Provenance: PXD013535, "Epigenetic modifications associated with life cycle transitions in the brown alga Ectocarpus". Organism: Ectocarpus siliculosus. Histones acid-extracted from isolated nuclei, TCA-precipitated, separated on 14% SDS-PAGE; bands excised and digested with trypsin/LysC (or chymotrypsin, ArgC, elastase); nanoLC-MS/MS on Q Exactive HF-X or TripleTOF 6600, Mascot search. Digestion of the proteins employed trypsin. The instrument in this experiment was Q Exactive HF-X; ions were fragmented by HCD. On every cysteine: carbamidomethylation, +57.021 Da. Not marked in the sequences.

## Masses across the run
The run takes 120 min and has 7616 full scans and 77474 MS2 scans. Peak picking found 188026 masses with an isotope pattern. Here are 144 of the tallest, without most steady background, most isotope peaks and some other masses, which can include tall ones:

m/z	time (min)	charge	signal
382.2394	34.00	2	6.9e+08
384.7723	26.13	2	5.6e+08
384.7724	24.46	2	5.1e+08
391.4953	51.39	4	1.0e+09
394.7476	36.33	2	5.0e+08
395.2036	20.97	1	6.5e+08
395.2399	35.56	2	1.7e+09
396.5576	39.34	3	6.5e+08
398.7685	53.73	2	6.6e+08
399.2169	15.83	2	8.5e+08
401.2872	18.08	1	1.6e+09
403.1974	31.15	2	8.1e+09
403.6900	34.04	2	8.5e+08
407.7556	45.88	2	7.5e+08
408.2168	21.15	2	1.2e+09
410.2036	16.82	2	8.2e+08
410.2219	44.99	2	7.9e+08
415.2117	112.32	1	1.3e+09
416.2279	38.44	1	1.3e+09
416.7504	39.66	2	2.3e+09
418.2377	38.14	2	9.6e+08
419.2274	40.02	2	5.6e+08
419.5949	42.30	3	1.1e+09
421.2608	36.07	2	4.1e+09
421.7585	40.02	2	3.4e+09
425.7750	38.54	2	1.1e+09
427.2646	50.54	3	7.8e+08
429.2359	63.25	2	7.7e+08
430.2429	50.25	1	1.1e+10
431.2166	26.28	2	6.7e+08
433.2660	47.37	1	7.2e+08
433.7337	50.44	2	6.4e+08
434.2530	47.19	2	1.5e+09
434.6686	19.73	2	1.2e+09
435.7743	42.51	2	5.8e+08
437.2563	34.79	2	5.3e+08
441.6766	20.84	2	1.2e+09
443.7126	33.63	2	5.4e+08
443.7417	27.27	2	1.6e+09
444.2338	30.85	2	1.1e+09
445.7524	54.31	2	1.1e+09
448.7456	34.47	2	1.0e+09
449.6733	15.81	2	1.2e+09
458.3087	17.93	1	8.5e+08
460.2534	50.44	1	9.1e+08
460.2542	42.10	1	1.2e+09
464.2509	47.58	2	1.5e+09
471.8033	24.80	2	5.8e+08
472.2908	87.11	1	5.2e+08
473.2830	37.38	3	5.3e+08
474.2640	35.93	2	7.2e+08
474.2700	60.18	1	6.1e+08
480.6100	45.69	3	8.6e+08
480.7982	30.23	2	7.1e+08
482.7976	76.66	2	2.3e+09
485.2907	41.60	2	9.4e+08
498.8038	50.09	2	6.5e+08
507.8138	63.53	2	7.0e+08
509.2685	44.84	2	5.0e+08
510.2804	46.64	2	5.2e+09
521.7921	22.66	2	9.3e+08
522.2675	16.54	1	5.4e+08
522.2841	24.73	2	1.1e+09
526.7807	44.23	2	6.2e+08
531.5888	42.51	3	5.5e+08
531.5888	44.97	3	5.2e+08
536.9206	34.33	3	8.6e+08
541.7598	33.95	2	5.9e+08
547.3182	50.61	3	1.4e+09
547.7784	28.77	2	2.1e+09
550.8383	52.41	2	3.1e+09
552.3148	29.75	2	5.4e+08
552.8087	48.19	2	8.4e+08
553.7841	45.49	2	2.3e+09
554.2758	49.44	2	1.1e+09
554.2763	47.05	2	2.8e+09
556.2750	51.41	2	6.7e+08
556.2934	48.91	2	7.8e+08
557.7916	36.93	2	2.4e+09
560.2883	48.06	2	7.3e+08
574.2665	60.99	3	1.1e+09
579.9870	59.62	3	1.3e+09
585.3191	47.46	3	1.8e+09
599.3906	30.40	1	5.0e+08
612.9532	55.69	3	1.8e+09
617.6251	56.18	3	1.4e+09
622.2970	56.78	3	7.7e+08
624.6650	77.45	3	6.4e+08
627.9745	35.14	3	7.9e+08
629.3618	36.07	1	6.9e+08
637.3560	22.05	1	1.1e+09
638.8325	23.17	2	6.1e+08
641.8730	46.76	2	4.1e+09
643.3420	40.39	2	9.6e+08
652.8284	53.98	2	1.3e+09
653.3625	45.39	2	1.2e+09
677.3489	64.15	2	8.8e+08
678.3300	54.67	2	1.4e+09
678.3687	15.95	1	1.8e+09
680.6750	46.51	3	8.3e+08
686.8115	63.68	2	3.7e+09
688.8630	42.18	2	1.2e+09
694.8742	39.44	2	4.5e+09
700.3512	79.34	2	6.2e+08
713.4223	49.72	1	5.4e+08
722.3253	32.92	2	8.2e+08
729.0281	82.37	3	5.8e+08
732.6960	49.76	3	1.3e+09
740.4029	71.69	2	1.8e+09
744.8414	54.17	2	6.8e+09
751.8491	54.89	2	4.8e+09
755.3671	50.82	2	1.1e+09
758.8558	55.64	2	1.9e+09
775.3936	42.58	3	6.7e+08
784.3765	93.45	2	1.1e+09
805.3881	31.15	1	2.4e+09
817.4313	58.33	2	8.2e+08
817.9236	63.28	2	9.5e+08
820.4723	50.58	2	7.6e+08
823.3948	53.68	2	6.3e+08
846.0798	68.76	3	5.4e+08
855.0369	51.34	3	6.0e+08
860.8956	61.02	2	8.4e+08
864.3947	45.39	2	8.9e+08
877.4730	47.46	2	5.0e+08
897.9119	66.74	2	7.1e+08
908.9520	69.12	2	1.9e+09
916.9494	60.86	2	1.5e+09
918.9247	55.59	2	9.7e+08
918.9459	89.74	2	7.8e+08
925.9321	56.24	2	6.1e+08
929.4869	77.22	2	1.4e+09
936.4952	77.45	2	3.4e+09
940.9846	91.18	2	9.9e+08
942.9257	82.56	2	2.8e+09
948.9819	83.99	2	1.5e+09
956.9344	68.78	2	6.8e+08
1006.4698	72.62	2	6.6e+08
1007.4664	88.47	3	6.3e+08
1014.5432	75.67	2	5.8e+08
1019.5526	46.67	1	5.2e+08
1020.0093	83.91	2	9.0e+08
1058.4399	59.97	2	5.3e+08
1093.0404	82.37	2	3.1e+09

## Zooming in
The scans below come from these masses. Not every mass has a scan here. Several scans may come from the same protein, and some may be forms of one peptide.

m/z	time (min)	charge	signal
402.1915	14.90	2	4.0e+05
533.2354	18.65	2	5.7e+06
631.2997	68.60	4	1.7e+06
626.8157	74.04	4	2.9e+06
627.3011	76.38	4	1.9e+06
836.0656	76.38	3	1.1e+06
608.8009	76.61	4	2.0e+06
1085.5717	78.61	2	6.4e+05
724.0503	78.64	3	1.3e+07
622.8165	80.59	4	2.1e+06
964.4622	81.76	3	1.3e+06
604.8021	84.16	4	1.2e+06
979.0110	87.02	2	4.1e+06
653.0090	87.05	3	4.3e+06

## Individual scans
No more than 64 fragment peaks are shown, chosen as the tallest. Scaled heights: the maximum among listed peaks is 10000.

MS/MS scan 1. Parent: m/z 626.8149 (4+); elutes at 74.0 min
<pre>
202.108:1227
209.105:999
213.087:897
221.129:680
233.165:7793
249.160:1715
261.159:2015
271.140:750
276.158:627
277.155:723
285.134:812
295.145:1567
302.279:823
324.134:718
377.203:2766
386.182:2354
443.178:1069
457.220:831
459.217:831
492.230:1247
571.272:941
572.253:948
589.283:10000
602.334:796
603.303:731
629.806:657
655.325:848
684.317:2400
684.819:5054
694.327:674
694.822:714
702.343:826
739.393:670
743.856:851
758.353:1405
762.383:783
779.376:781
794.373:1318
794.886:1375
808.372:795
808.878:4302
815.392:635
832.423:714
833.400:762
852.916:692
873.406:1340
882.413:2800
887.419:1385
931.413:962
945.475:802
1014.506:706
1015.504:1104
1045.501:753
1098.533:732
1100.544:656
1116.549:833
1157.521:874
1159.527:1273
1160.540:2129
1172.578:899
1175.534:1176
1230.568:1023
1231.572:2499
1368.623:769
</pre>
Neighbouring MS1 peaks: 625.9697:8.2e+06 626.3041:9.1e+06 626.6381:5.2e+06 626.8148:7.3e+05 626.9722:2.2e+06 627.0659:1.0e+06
Top hit: IYVGNLAWTVEWQELKDHM[Oxidation]R
How sure: 0.90
Not ruled out: none found
From: RRM domain-containing protein (Esi_0174_0047, D8LGN3)
Peaks accounted for: y3 (459.217), y5 (702.343), y9++ (629.806), y10++ (694.327), y11++ (743.856), y12++ (794.373), y13++ (887.419), b2 (277.155), y5-H2O (684.317), y12-CH4SO++ (762.383), b17-H2O++ (1014.506), a2 (249.160)

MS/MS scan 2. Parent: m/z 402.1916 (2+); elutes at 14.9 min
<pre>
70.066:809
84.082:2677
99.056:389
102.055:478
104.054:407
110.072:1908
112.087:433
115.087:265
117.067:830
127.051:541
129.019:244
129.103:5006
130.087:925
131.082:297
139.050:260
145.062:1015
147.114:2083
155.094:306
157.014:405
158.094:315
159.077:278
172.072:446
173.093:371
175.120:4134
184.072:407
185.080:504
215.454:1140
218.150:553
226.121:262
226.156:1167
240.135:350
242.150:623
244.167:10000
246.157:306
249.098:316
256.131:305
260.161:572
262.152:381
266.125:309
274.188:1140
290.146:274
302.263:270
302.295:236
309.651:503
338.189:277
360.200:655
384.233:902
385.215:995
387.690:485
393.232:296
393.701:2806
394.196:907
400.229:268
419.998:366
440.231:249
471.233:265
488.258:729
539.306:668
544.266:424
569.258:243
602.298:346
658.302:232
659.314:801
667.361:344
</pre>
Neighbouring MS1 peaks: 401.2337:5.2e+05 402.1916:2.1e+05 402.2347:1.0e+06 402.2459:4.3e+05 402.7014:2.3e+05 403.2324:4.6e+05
Top hit: GSGNQNAR
How sure: 0.99
Not ruled out: none found
From: RRM domain-containing protein (Esi_0174_0047, D8LGN3)
Peaks accounted for: y1 (175.120), y2 (246.157), y3 (360.200), y4 (488.258), y5 (602.298), y6 (659.314), b2 (145.062), y1-NH3 (158.094), y4-NH3 (471.233), b2-H2O (127.051), b3-H2O (184.072), a2 (117.067), immonium R-NH3 (112.087)

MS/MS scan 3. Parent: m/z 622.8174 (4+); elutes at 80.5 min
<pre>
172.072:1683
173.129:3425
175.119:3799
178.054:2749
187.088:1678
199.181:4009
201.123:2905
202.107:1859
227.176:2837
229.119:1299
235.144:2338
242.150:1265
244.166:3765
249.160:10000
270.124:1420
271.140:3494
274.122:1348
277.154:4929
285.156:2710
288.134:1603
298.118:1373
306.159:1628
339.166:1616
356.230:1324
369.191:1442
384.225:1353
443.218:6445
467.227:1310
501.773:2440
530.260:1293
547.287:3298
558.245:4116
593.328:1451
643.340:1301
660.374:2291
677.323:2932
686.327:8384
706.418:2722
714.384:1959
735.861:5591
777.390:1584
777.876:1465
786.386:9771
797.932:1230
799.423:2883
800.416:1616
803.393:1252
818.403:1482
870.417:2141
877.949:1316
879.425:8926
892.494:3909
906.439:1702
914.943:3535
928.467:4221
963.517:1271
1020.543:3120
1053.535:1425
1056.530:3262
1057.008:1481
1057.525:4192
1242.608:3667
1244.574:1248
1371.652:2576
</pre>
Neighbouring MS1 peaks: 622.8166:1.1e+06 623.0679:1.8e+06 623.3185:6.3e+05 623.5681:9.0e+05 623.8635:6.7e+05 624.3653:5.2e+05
Compared with scan 1, this peptide measures about 15.99 Da lighter. Shared peaks include scan 1's b2. Moved by the same mass, divided by the ion's charge: that scan's y3 to 443.218, y11++ to 735.861, y12++ to 786.386, y13++ to 879.425.
Top hit: IYVGNLAWTVEWQELKDHMR
How sure: 0.99
Not ruled out: none found
From: RRM domain-containing protein (Esi_0174_0047, D8LGN3)
Peaks accounted for: y1 (175.119), y2 (306.159), y3 (443.218), y4 (558.245), y6 (799.423), y7 (928.467), y8 (1056.530), y9 (1242.608), y10 (1371.652), y11++ (735.861), y12++ (786.386), y13++ (879.425), y14++ (914.943), y17++ (1057.008), b2 (277.154), b5 (547.287), b6 (660.374), y10-H2O++ (677.323), y12-NH3++ (777.876), y13-H2O++ (870.417), y14-NH3++ (906.439), b5-NH3 (530.260), b6-NH3 (643.340), b7-NH3 (714.384), a2 (249.160), int GN (172.072), int TV-CO (173.129), int TV (201.123), int VE (229.119), int WT-H2O (270.124), int VGN (271.140), int GNL (285.156), int WT (288.134), int VGNL (384.225), y8 isotope (1057.525)

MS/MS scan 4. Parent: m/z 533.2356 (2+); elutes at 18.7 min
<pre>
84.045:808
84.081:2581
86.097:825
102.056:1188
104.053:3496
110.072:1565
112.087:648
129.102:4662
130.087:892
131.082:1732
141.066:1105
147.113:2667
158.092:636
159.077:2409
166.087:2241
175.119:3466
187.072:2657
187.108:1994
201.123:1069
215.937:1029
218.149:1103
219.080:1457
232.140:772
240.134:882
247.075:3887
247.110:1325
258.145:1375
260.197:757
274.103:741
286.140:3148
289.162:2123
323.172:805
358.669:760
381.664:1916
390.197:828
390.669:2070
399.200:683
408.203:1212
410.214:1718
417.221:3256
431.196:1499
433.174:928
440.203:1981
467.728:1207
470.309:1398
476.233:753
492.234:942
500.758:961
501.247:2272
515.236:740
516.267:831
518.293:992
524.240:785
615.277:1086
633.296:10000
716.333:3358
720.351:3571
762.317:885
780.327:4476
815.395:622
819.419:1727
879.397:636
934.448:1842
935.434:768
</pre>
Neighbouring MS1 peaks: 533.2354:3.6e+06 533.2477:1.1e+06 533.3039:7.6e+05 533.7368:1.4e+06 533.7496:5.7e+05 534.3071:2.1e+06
Top hit: ADVM[Oxidation]TDQGGR
How sure: 0.99
Not ruled out: none found
From: RRM domain-containing protein (Esi_0174_0047, D8LGN3)
Peaks accounted for: y1 (175.119), y2 (232.140), y3 (289.162), y4 (417.221), y6 (633.296), y7 (780.327), y7++ (390.669), y8 (879.397), y8++ (440.203), b2 (187.072), b3 (286.140), b4 (433.174), y1-NH3 (158.092), y7-CH4SO (716.333), y7-H2O (762.317), y7-CH4SO++ (358.669), y7-H2O++ (381.664), y8-CH4SO (815.395), y8-CH4SO++ (408.203), y8-H2O++ (431.196), a2 (159.077), a3 (258.145), int VM[Oxidation] (247.110), immonium Q-NH3 (84.045), immonium M (104.053), immonium R-NH3 (112.087)

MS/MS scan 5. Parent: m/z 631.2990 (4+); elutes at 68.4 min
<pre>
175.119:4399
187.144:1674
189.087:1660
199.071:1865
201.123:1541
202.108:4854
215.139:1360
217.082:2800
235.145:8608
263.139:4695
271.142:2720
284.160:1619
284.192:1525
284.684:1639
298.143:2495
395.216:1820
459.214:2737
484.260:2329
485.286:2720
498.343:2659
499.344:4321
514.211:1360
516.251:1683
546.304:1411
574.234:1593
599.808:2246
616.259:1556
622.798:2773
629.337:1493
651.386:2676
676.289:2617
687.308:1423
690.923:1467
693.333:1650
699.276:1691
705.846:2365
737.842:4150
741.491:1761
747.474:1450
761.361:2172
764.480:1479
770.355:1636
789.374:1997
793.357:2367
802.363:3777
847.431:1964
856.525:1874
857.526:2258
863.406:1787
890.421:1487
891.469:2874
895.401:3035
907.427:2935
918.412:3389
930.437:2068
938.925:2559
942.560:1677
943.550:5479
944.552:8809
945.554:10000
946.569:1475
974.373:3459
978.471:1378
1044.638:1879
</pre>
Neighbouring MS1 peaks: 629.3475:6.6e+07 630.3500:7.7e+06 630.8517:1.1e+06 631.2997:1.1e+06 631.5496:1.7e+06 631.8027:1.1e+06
Top hit: VYVGNLSWETEWQDLKDHM[Oxidation]R
How sure: 0.99
Not ruled out: none found
From: RRM domain-containing protein (Esi_0174_0047, D8LGN3)
Peaks accounted for: y1 (175.119), y3 (459.214), y4 (574.234), y7 (930.437), y9++ (622.798), y11++ (737.842), y12++ (802.363), y13++ (895.401), y14++ (938.925), b2 (263.139), y3-CH4SO (395.216), y11-CH4SO++ (705.846), y12-H2O++ (793.357), y13-CH4SO++ (863.406), b5-NH3 (516.251), b6-NH3 (629.337), a2 (235.145), int VGN (271.142)

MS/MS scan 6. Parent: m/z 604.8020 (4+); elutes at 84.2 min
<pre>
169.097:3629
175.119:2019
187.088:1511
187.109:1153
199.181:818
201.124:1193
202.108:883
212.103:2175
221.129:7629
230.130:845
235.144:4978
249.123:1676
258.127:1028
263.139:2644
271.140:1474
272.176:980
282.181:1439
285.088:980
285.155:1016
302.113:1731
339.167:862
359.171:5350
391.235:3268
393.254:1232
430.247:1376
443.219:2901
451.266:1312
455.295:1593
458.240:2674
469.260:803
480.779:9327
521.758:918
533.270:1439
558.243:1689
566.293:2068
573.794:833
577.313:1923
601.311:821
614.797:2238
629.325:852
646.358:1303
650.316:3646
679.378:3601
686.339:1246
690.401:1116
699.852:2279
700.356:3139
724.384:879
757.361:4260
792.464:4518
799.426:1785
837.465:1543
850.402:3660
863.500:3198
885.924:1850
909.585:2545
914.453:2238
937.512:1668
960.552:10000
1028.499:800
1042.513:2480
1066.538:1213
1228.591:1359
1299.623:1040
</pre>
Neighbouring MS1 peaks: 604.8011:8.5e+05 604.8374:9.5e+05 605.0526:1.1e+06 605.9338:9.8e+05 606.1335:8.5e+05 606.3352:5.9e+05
Top hit: VYVGNLAWDVAWQDLKDHMR
How sure: 0.99
Not ruled out: none found
From: RRM domain-containing protein (Esi_0174_0047, D8LGN3)
Peaks accounted for: y1 (175.119), y3 (443.219), y4 (558.243), y5 (686.339), y6 (799.426), y7 (914.453), y8 (1042.513), y8++ (521.758), y9 (1228.591), y9++ (614.797), y10 (1299.623), y10++ (650.316), y11++ (699.852), y12++ (757.361), y13++ (850.402), y14++ (885.924), b2 (263.139), b5 (533.270), b6 (646.358), b6-NH3 (629.325), a2 (235.144), int VGN (271.140), int GNL (285.155), y11++ isotope (700.356)
Further peaks fit a co-eluting peptide: TFPALLDLYR, charge 2, m/z 604.84; its peaks: b2 (249.123), y3 (451.266), y4 (566.293), y5 (679.378), y6 (792.464), y7 (863.500), y8 (960.552)

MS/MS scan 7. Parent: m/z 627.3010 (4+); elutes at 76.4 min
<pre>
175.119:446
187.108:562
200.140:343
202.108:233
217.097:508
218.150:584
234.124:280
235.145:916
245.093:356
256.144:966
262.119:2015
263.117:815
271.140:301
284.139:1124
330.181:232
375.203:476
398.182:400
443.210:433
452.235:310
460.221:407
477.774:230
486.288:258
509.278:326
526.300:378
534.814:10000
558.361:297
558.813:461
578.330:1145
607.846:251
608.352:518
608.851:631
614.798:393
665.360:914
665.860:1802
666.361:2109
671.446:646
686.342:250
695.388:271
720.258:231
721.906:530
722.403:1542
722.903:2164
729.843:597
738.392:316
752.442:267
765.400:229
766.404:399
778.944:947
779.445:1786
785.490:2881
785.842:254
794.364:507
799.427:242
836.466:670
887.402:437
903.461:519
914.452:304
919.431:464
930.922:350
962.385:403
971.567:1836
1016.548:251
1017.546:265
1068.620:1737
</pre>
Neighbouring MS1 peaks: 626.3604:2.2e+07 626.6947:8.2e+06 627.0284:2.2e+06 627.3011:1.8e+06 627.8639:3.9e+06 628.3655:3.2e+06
Against scan 5, this peptide measures about 15.99 Da lighter. Shared peaks include that scan's y1. Moved by the same mass, divided by the ion's charge: that scan's y7 to 914.452, y9++ to 614.798, y11++ to 729.843, y12++ to 794.364, y13++ to 887.402.
Top hit: VYVGNLSWETEWQDLKDHMR
How sure: 0.90
Not ruled out: none found
From: RRM domain-containing protein (Esi_0174_0047, D8LGN3)
Peaks accounted for: y1 (175.119), y5 (686.342), y6 (799.427), y7 (914.452), y9++ (614.798), y11++ (729.843), y12++ (794.364), y13++ (887.402), y14++ (930.922), a2 (235.145)
Further peaks fit a co-eluting peptide: VSPWNLNLLAK, charge 2, m/z 627.86; its peaks: b2 (187.108), y2 (218.150), y5 (558.361), y6 (671.446), y7 (785.490), y8 (971.567), y9 (1068.620)

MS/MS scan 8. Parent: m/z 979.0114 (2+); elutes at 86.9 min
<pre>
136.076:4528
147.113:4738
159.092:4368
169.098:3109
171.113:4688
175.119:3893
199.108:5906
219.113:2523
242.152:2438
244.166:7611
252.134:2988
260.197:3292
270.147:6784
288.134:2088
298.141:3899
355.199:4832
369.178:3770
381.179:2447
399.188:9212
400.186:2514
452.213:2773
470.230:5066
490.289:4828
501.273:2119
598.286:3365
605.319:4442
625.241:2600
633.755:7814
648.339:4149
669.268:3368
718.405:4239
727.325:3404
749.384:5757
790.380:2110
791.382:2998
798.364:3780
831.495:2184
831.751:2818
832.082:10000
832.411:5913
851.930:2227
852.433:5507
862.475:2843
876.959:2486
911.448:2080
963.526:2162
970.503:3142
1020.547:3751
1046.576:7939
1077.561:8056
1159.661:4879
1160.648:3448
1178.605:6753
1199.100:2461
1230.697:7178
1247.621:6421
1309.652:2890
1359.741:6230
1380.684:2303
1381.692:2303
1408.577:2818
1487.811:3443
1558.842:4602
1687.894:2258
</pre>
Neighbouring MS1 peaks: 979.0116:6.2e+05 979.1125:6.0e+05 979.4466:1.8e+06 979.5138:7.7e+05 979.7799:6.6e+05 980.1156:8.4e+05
Top hit: TPAEAQEAINTLLDTELK
How sure: 0.99
Not ruled out: none found
From: RRM domain-containing protein (Esi_0174_0047, D8LGN3)
Peaks accounted for: y1 (147.113), y2 (260.197), y4 (490.289), y5 (605.319), y6 (718.405), y7 (831.495), y9 (1046.576), y10 (1159.661), y11 (1230.697), y12 (1359.741), y13 (1487.811), y14 (1558.842), y15 (1687.894), b2 (199.108), b3 (270.147), b4 (399.188), b5 (470.230), b6 (598.286), b7 (727.325), b8 (798.364), b9 (911.448), b3-H2O (252.134), b4-H2O (381.179), b5-H2O (452.213), a2 (171.113), a3 (242.152), p-NH3++ (970.503), int PA (169.098), int PAE (298.141), int PAEA (369.178), int AEAQ (400.186)

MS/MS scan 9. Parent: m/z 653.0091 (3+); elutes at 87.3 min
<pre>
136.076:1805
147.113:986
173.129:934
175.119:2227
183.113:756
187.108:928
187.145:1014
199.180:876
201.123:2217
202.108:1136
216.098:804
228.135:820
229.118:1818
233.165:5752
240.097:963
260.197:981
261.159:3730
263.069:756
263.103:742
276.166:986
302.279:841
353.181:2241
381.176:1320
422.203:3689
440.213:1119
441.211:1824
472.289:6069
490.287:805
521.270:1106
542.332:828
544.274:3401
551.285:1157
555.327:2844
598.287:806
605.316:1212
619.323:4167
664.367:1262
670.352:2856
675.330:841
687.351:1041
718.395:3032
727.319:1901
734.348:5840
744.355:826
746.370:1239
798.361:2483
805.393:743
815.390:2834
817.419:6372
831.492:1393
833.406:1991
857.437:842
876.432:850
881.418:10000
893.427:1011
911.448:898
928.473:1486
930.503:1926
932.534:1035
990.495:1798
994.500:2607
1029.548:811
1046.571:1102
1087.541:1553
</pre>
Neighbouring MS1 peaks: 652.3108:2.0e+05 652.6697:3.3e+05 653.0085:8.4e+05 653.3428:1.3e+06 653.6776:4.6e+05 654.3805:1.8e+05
The same neutral mass as scan 8, at another charge and at about the same time. Recurring here: that scan's b9, y1, y2, y4, y5, y6, y7 and y9.
Top hit: TPAEAQEAINTLLDTELK
How sure: 0.99
Not ruled out: none found
From: RRM domain-containing protein (Esi_0174_0047, D8LGN3)
Peaks accounted for: y1 (147.113), y2 (260.197), y4 (490.287), y5 (605.316), y6 (718.395), y7 (831.492), y8 (932.534), y9 (1046.571), y17++ (928.473), y17+++ (619.323), b6 (598.287), b7 (727.319), b8 (798.361), b9 (911.448), y9-NH3 (1029.548), b4-H2O (381.176), b9-H2O (893.427)

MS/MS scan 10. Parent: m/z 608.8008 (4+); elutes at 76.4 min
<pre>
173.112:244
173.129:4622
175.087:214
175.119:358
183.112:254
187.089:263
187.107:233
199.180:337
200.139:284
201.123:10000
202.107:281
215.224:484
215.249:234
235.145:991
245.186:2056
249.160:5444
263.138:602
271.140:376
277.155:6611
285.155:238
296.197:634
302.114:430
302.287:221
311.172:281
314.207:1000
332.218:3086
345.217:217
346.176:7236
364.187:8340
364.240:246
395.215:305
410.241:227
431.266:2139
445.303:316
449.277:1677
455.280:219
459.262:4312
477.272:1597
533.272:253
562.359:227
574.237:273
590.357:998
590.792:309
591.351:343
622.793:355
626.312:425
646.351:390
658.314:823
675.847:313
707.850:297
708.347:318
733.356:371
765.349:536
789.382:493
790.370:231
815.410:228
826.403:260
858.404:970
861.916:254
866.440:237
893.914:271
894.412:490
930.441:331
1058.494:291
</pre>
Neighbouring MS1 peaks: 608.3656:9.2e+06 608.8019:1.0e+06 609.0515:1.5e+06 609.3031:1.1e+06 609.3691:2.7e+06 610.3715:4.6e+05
Relative to scan 6, this peptide measures about 16.00 Da heavier. Shared peaks include that scan's b2, b5, b6 and y1. Shifted by that mass, divided by the ion's charge: scan 6's y4 to 574.237, y6 to 815.410, y7 to 930.441, y8 to 1058.494, y9++ to 622.793.
Top hit: VYVGNLAWDVAWQDLKDHM[Oxidation]R
How sure: 0.90
Not ruled out: none found
From: RRM domain-containing protein (Esi_0174_0047, D8LGN3)
Peaks accounted for: y1 (175.119), y4 (574.237), y6 (815.410), y7 (930.441), y8 (1058.494), y9++ (622.793), y10++ (658.314), y11++ (707.850), y12++ (765.349), y13++ (858.404), y14++ (893.914), b2 (263.138), b5 (533.272), b6 (646.351), y3-CH4SO (395.215), y7-CH4SO (866.440), y9-CH4SO++ (590.792), y10-CH4SO++ (626.312), y11-CH4SO++ (675.847), y12-CH4SO++ (733.356), y13-CH4SO++ (826.403), y14-CH4SO++ (861.916), a2 (235.145), y11++ isotope (708.347), y14++ isotope (894.412)

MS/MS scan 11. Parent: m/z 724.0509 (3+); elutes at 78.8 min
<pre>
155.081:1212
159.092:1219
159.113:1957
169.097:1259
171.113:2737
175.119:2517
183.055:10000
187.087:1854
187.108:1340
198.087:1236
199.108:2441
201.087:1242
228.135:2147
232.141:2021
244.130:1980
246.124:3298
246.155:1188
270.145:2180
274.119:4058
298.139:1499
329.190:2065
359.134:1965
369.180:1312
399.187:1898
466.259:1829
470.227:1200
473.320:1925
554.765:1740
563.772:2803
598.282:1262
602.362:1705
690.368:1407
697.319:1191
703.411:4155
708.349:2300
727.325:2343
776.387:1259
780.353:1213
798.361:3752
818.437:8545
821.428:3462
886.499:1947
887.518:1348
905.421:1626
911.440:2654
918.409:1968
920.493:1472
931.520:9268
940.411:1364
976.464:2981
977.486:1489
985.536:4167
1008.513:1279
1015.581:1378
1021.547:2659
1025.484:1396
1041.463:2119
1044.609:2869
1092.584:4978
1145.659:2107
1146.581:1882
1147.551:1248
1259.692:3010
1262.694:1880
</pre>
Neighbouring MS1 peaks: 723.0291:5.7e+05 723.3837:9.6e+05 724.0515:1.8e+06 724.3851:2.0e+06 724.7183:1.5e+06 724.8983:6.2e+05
Relative to scan 8, the neutral mass is about 213.12 Da heavier. Shared peaks include scan 8's b2, b3, b4, b5, b6, b7, b8 and b9. Shifted by that mass: scan 8's y2 to 473.320 (y4 here), y4 to 703.411 (y6 here), y5 to 818.437 (y7 here), y6 to 931.520 (y8 here), y7 to 1044.609 (y9 here).
Top hit: TPAEAQEAINTLLDTELKGR
How sure: 0.98
Not ruled out: none found
From: RRM domain-containing protein (Esi_0174_0047, D8LGN3)
Peaks accounted for: y1 (175.119), y2 (232.141), y4 (473.320), y5 (602.362), y6 (703.411), y7 (818.437), y8 (931.520), y8++ (466.259), y9 (1044.609), y10 (1145.659), y11 (1259.692), y19+++ (690.368), b2 (199.108), b3 (270.145), b4 (399.187), b5 (470.227), b6 (598.282), b7 (727.325), b8 (798.361), b9 (911.440), b10 (1025.484), b8-H2O (780.353), a2 (171.113), int PA (169.097), int AE (201.087), int IN (228.135), int PAE (298.139)

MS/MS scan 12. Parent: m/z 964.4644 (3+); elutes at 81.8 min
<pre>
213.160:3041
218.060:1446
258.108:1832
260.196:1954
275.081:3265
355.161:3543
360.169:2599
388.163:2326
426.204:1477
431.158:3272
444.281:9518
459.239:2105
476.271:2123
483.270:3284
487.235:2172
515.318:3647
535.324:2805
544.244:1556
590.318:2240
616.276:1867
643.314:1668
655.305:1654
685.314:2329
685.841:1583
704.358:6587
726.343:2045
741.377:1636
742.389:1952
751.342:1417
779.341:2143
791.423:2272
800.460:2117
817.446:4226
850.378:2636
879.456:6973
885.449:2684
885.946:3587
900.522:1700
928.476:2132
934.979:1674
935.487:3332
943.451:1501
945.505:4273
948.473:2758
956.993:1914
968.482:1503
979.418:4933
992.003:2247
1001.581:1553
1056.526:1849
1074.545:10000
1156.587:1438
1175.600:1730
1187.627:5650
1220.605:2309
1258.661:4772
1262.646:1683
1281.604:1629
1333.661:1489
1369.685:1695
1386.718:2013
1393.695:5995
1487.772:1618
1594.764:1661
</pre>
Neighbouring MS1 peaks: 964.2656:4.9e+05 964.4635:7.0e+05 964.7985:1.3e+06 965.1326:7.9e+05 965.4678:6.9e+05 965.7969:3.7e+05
Top hit: GCGIVEYAEPEQATQAIEQLNNSELK
How sure: 0.99
Not ruled out: none found
From: RRM domain-containing protein (Esi_0174_0047, D8LGN3)
Peaks accounted for: y2 (260.196), y4 (476.271), y5 (590.318), y6 (704.358), y7 (817.446), y8 (945.505), y9 (1074.545), y10 (1187.627), y11 (1258.661), y12 (1386.718), y13 (1487.772), y17++ (956.993), b2 (218.060), b3 (275.081), b4 (388.163), b5 (487.235), b6 (616.276), b7 (779.341), b8 (850.378), b9 (979.418), y4-NH3 (459.239), y8-NH3 (928.476), y9-H2O (1056.526), y12-NH3 (1369.685), y17-NH3++ (948.473), a4 (360.169), a7 (751.342), int IV (213.160), int EQ (258.108), int PEQ (355.161), int PEQATQ (655.305)

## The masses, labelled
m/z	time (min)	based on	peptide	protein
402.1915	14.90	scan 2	GSGNQNAR	RRM domain-containing protein (D8LGN3)
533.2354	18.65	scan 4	ADVM[Oxidation]TDQGGR	RRM domain-containing protein (D8LGN3)
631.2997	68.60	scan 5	VYVGNLSWETEWQDLKDHM[Oxidation]R	RRM domain-containing protein (D8LGN3)
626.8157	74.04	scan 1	IYVGNLAWTVEWQELKDHM[Oxidation]R	RRM domain-containing protein (D8LGN3)
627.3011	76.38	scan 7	VYVGNLSWETEWQDLKDHMR	RRM domain-containing protein (D8LGN3)
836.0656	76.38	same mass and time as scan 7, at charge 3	VYVGNLSWETEWQDLKDHMR	RRM domain-containing protein (D8LGN3)
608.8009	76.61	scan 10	VYVGNLAWDVAWQDLKDHM[Oxidation]R	RRM domain-containing protein (D8LGN3)
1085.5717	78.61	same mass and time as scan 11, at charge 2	TPAEAQEAINTLLDTELKGR	RRM domain-containing protein (D8LGN3)
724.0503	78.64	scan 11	TPAEAQEAINTLLDTELKGR	RRM domain-containing protein (D8LGN3)
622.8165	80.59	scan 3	IYVGNLAWTVEWQELKDHMR	RRM domain-containing protein (D8LGN3)
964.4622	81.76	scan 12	GCGIVEYAEPEQATQAIEQLNNSELK	RRM domain-containing protein (D8LGN3)
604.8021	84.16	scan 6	VYVGNLAWDVAWQDLKDHMR	RRM domain-containing protein (D8LGN3)
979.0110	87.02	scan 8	TPAEAQEAINTLLDTELK	RRM domain-containing protein (D8LGN3)
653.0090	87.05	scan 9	TPAEAQEAINTLLDTELK	RRM domain-containing protein (D8LGN3)

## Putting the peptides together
- Scans 1, 2, 3, 4, 5, 6, 7, 8, 9, 10, 11 and 12: 8 peptides of RRM domain-containing protein (Esi_0174_0047, D8LGN3). These scans cover residues 51-70, 98-117, 145-172, 181-190, 193-218 and 316-335 of its 555 residues.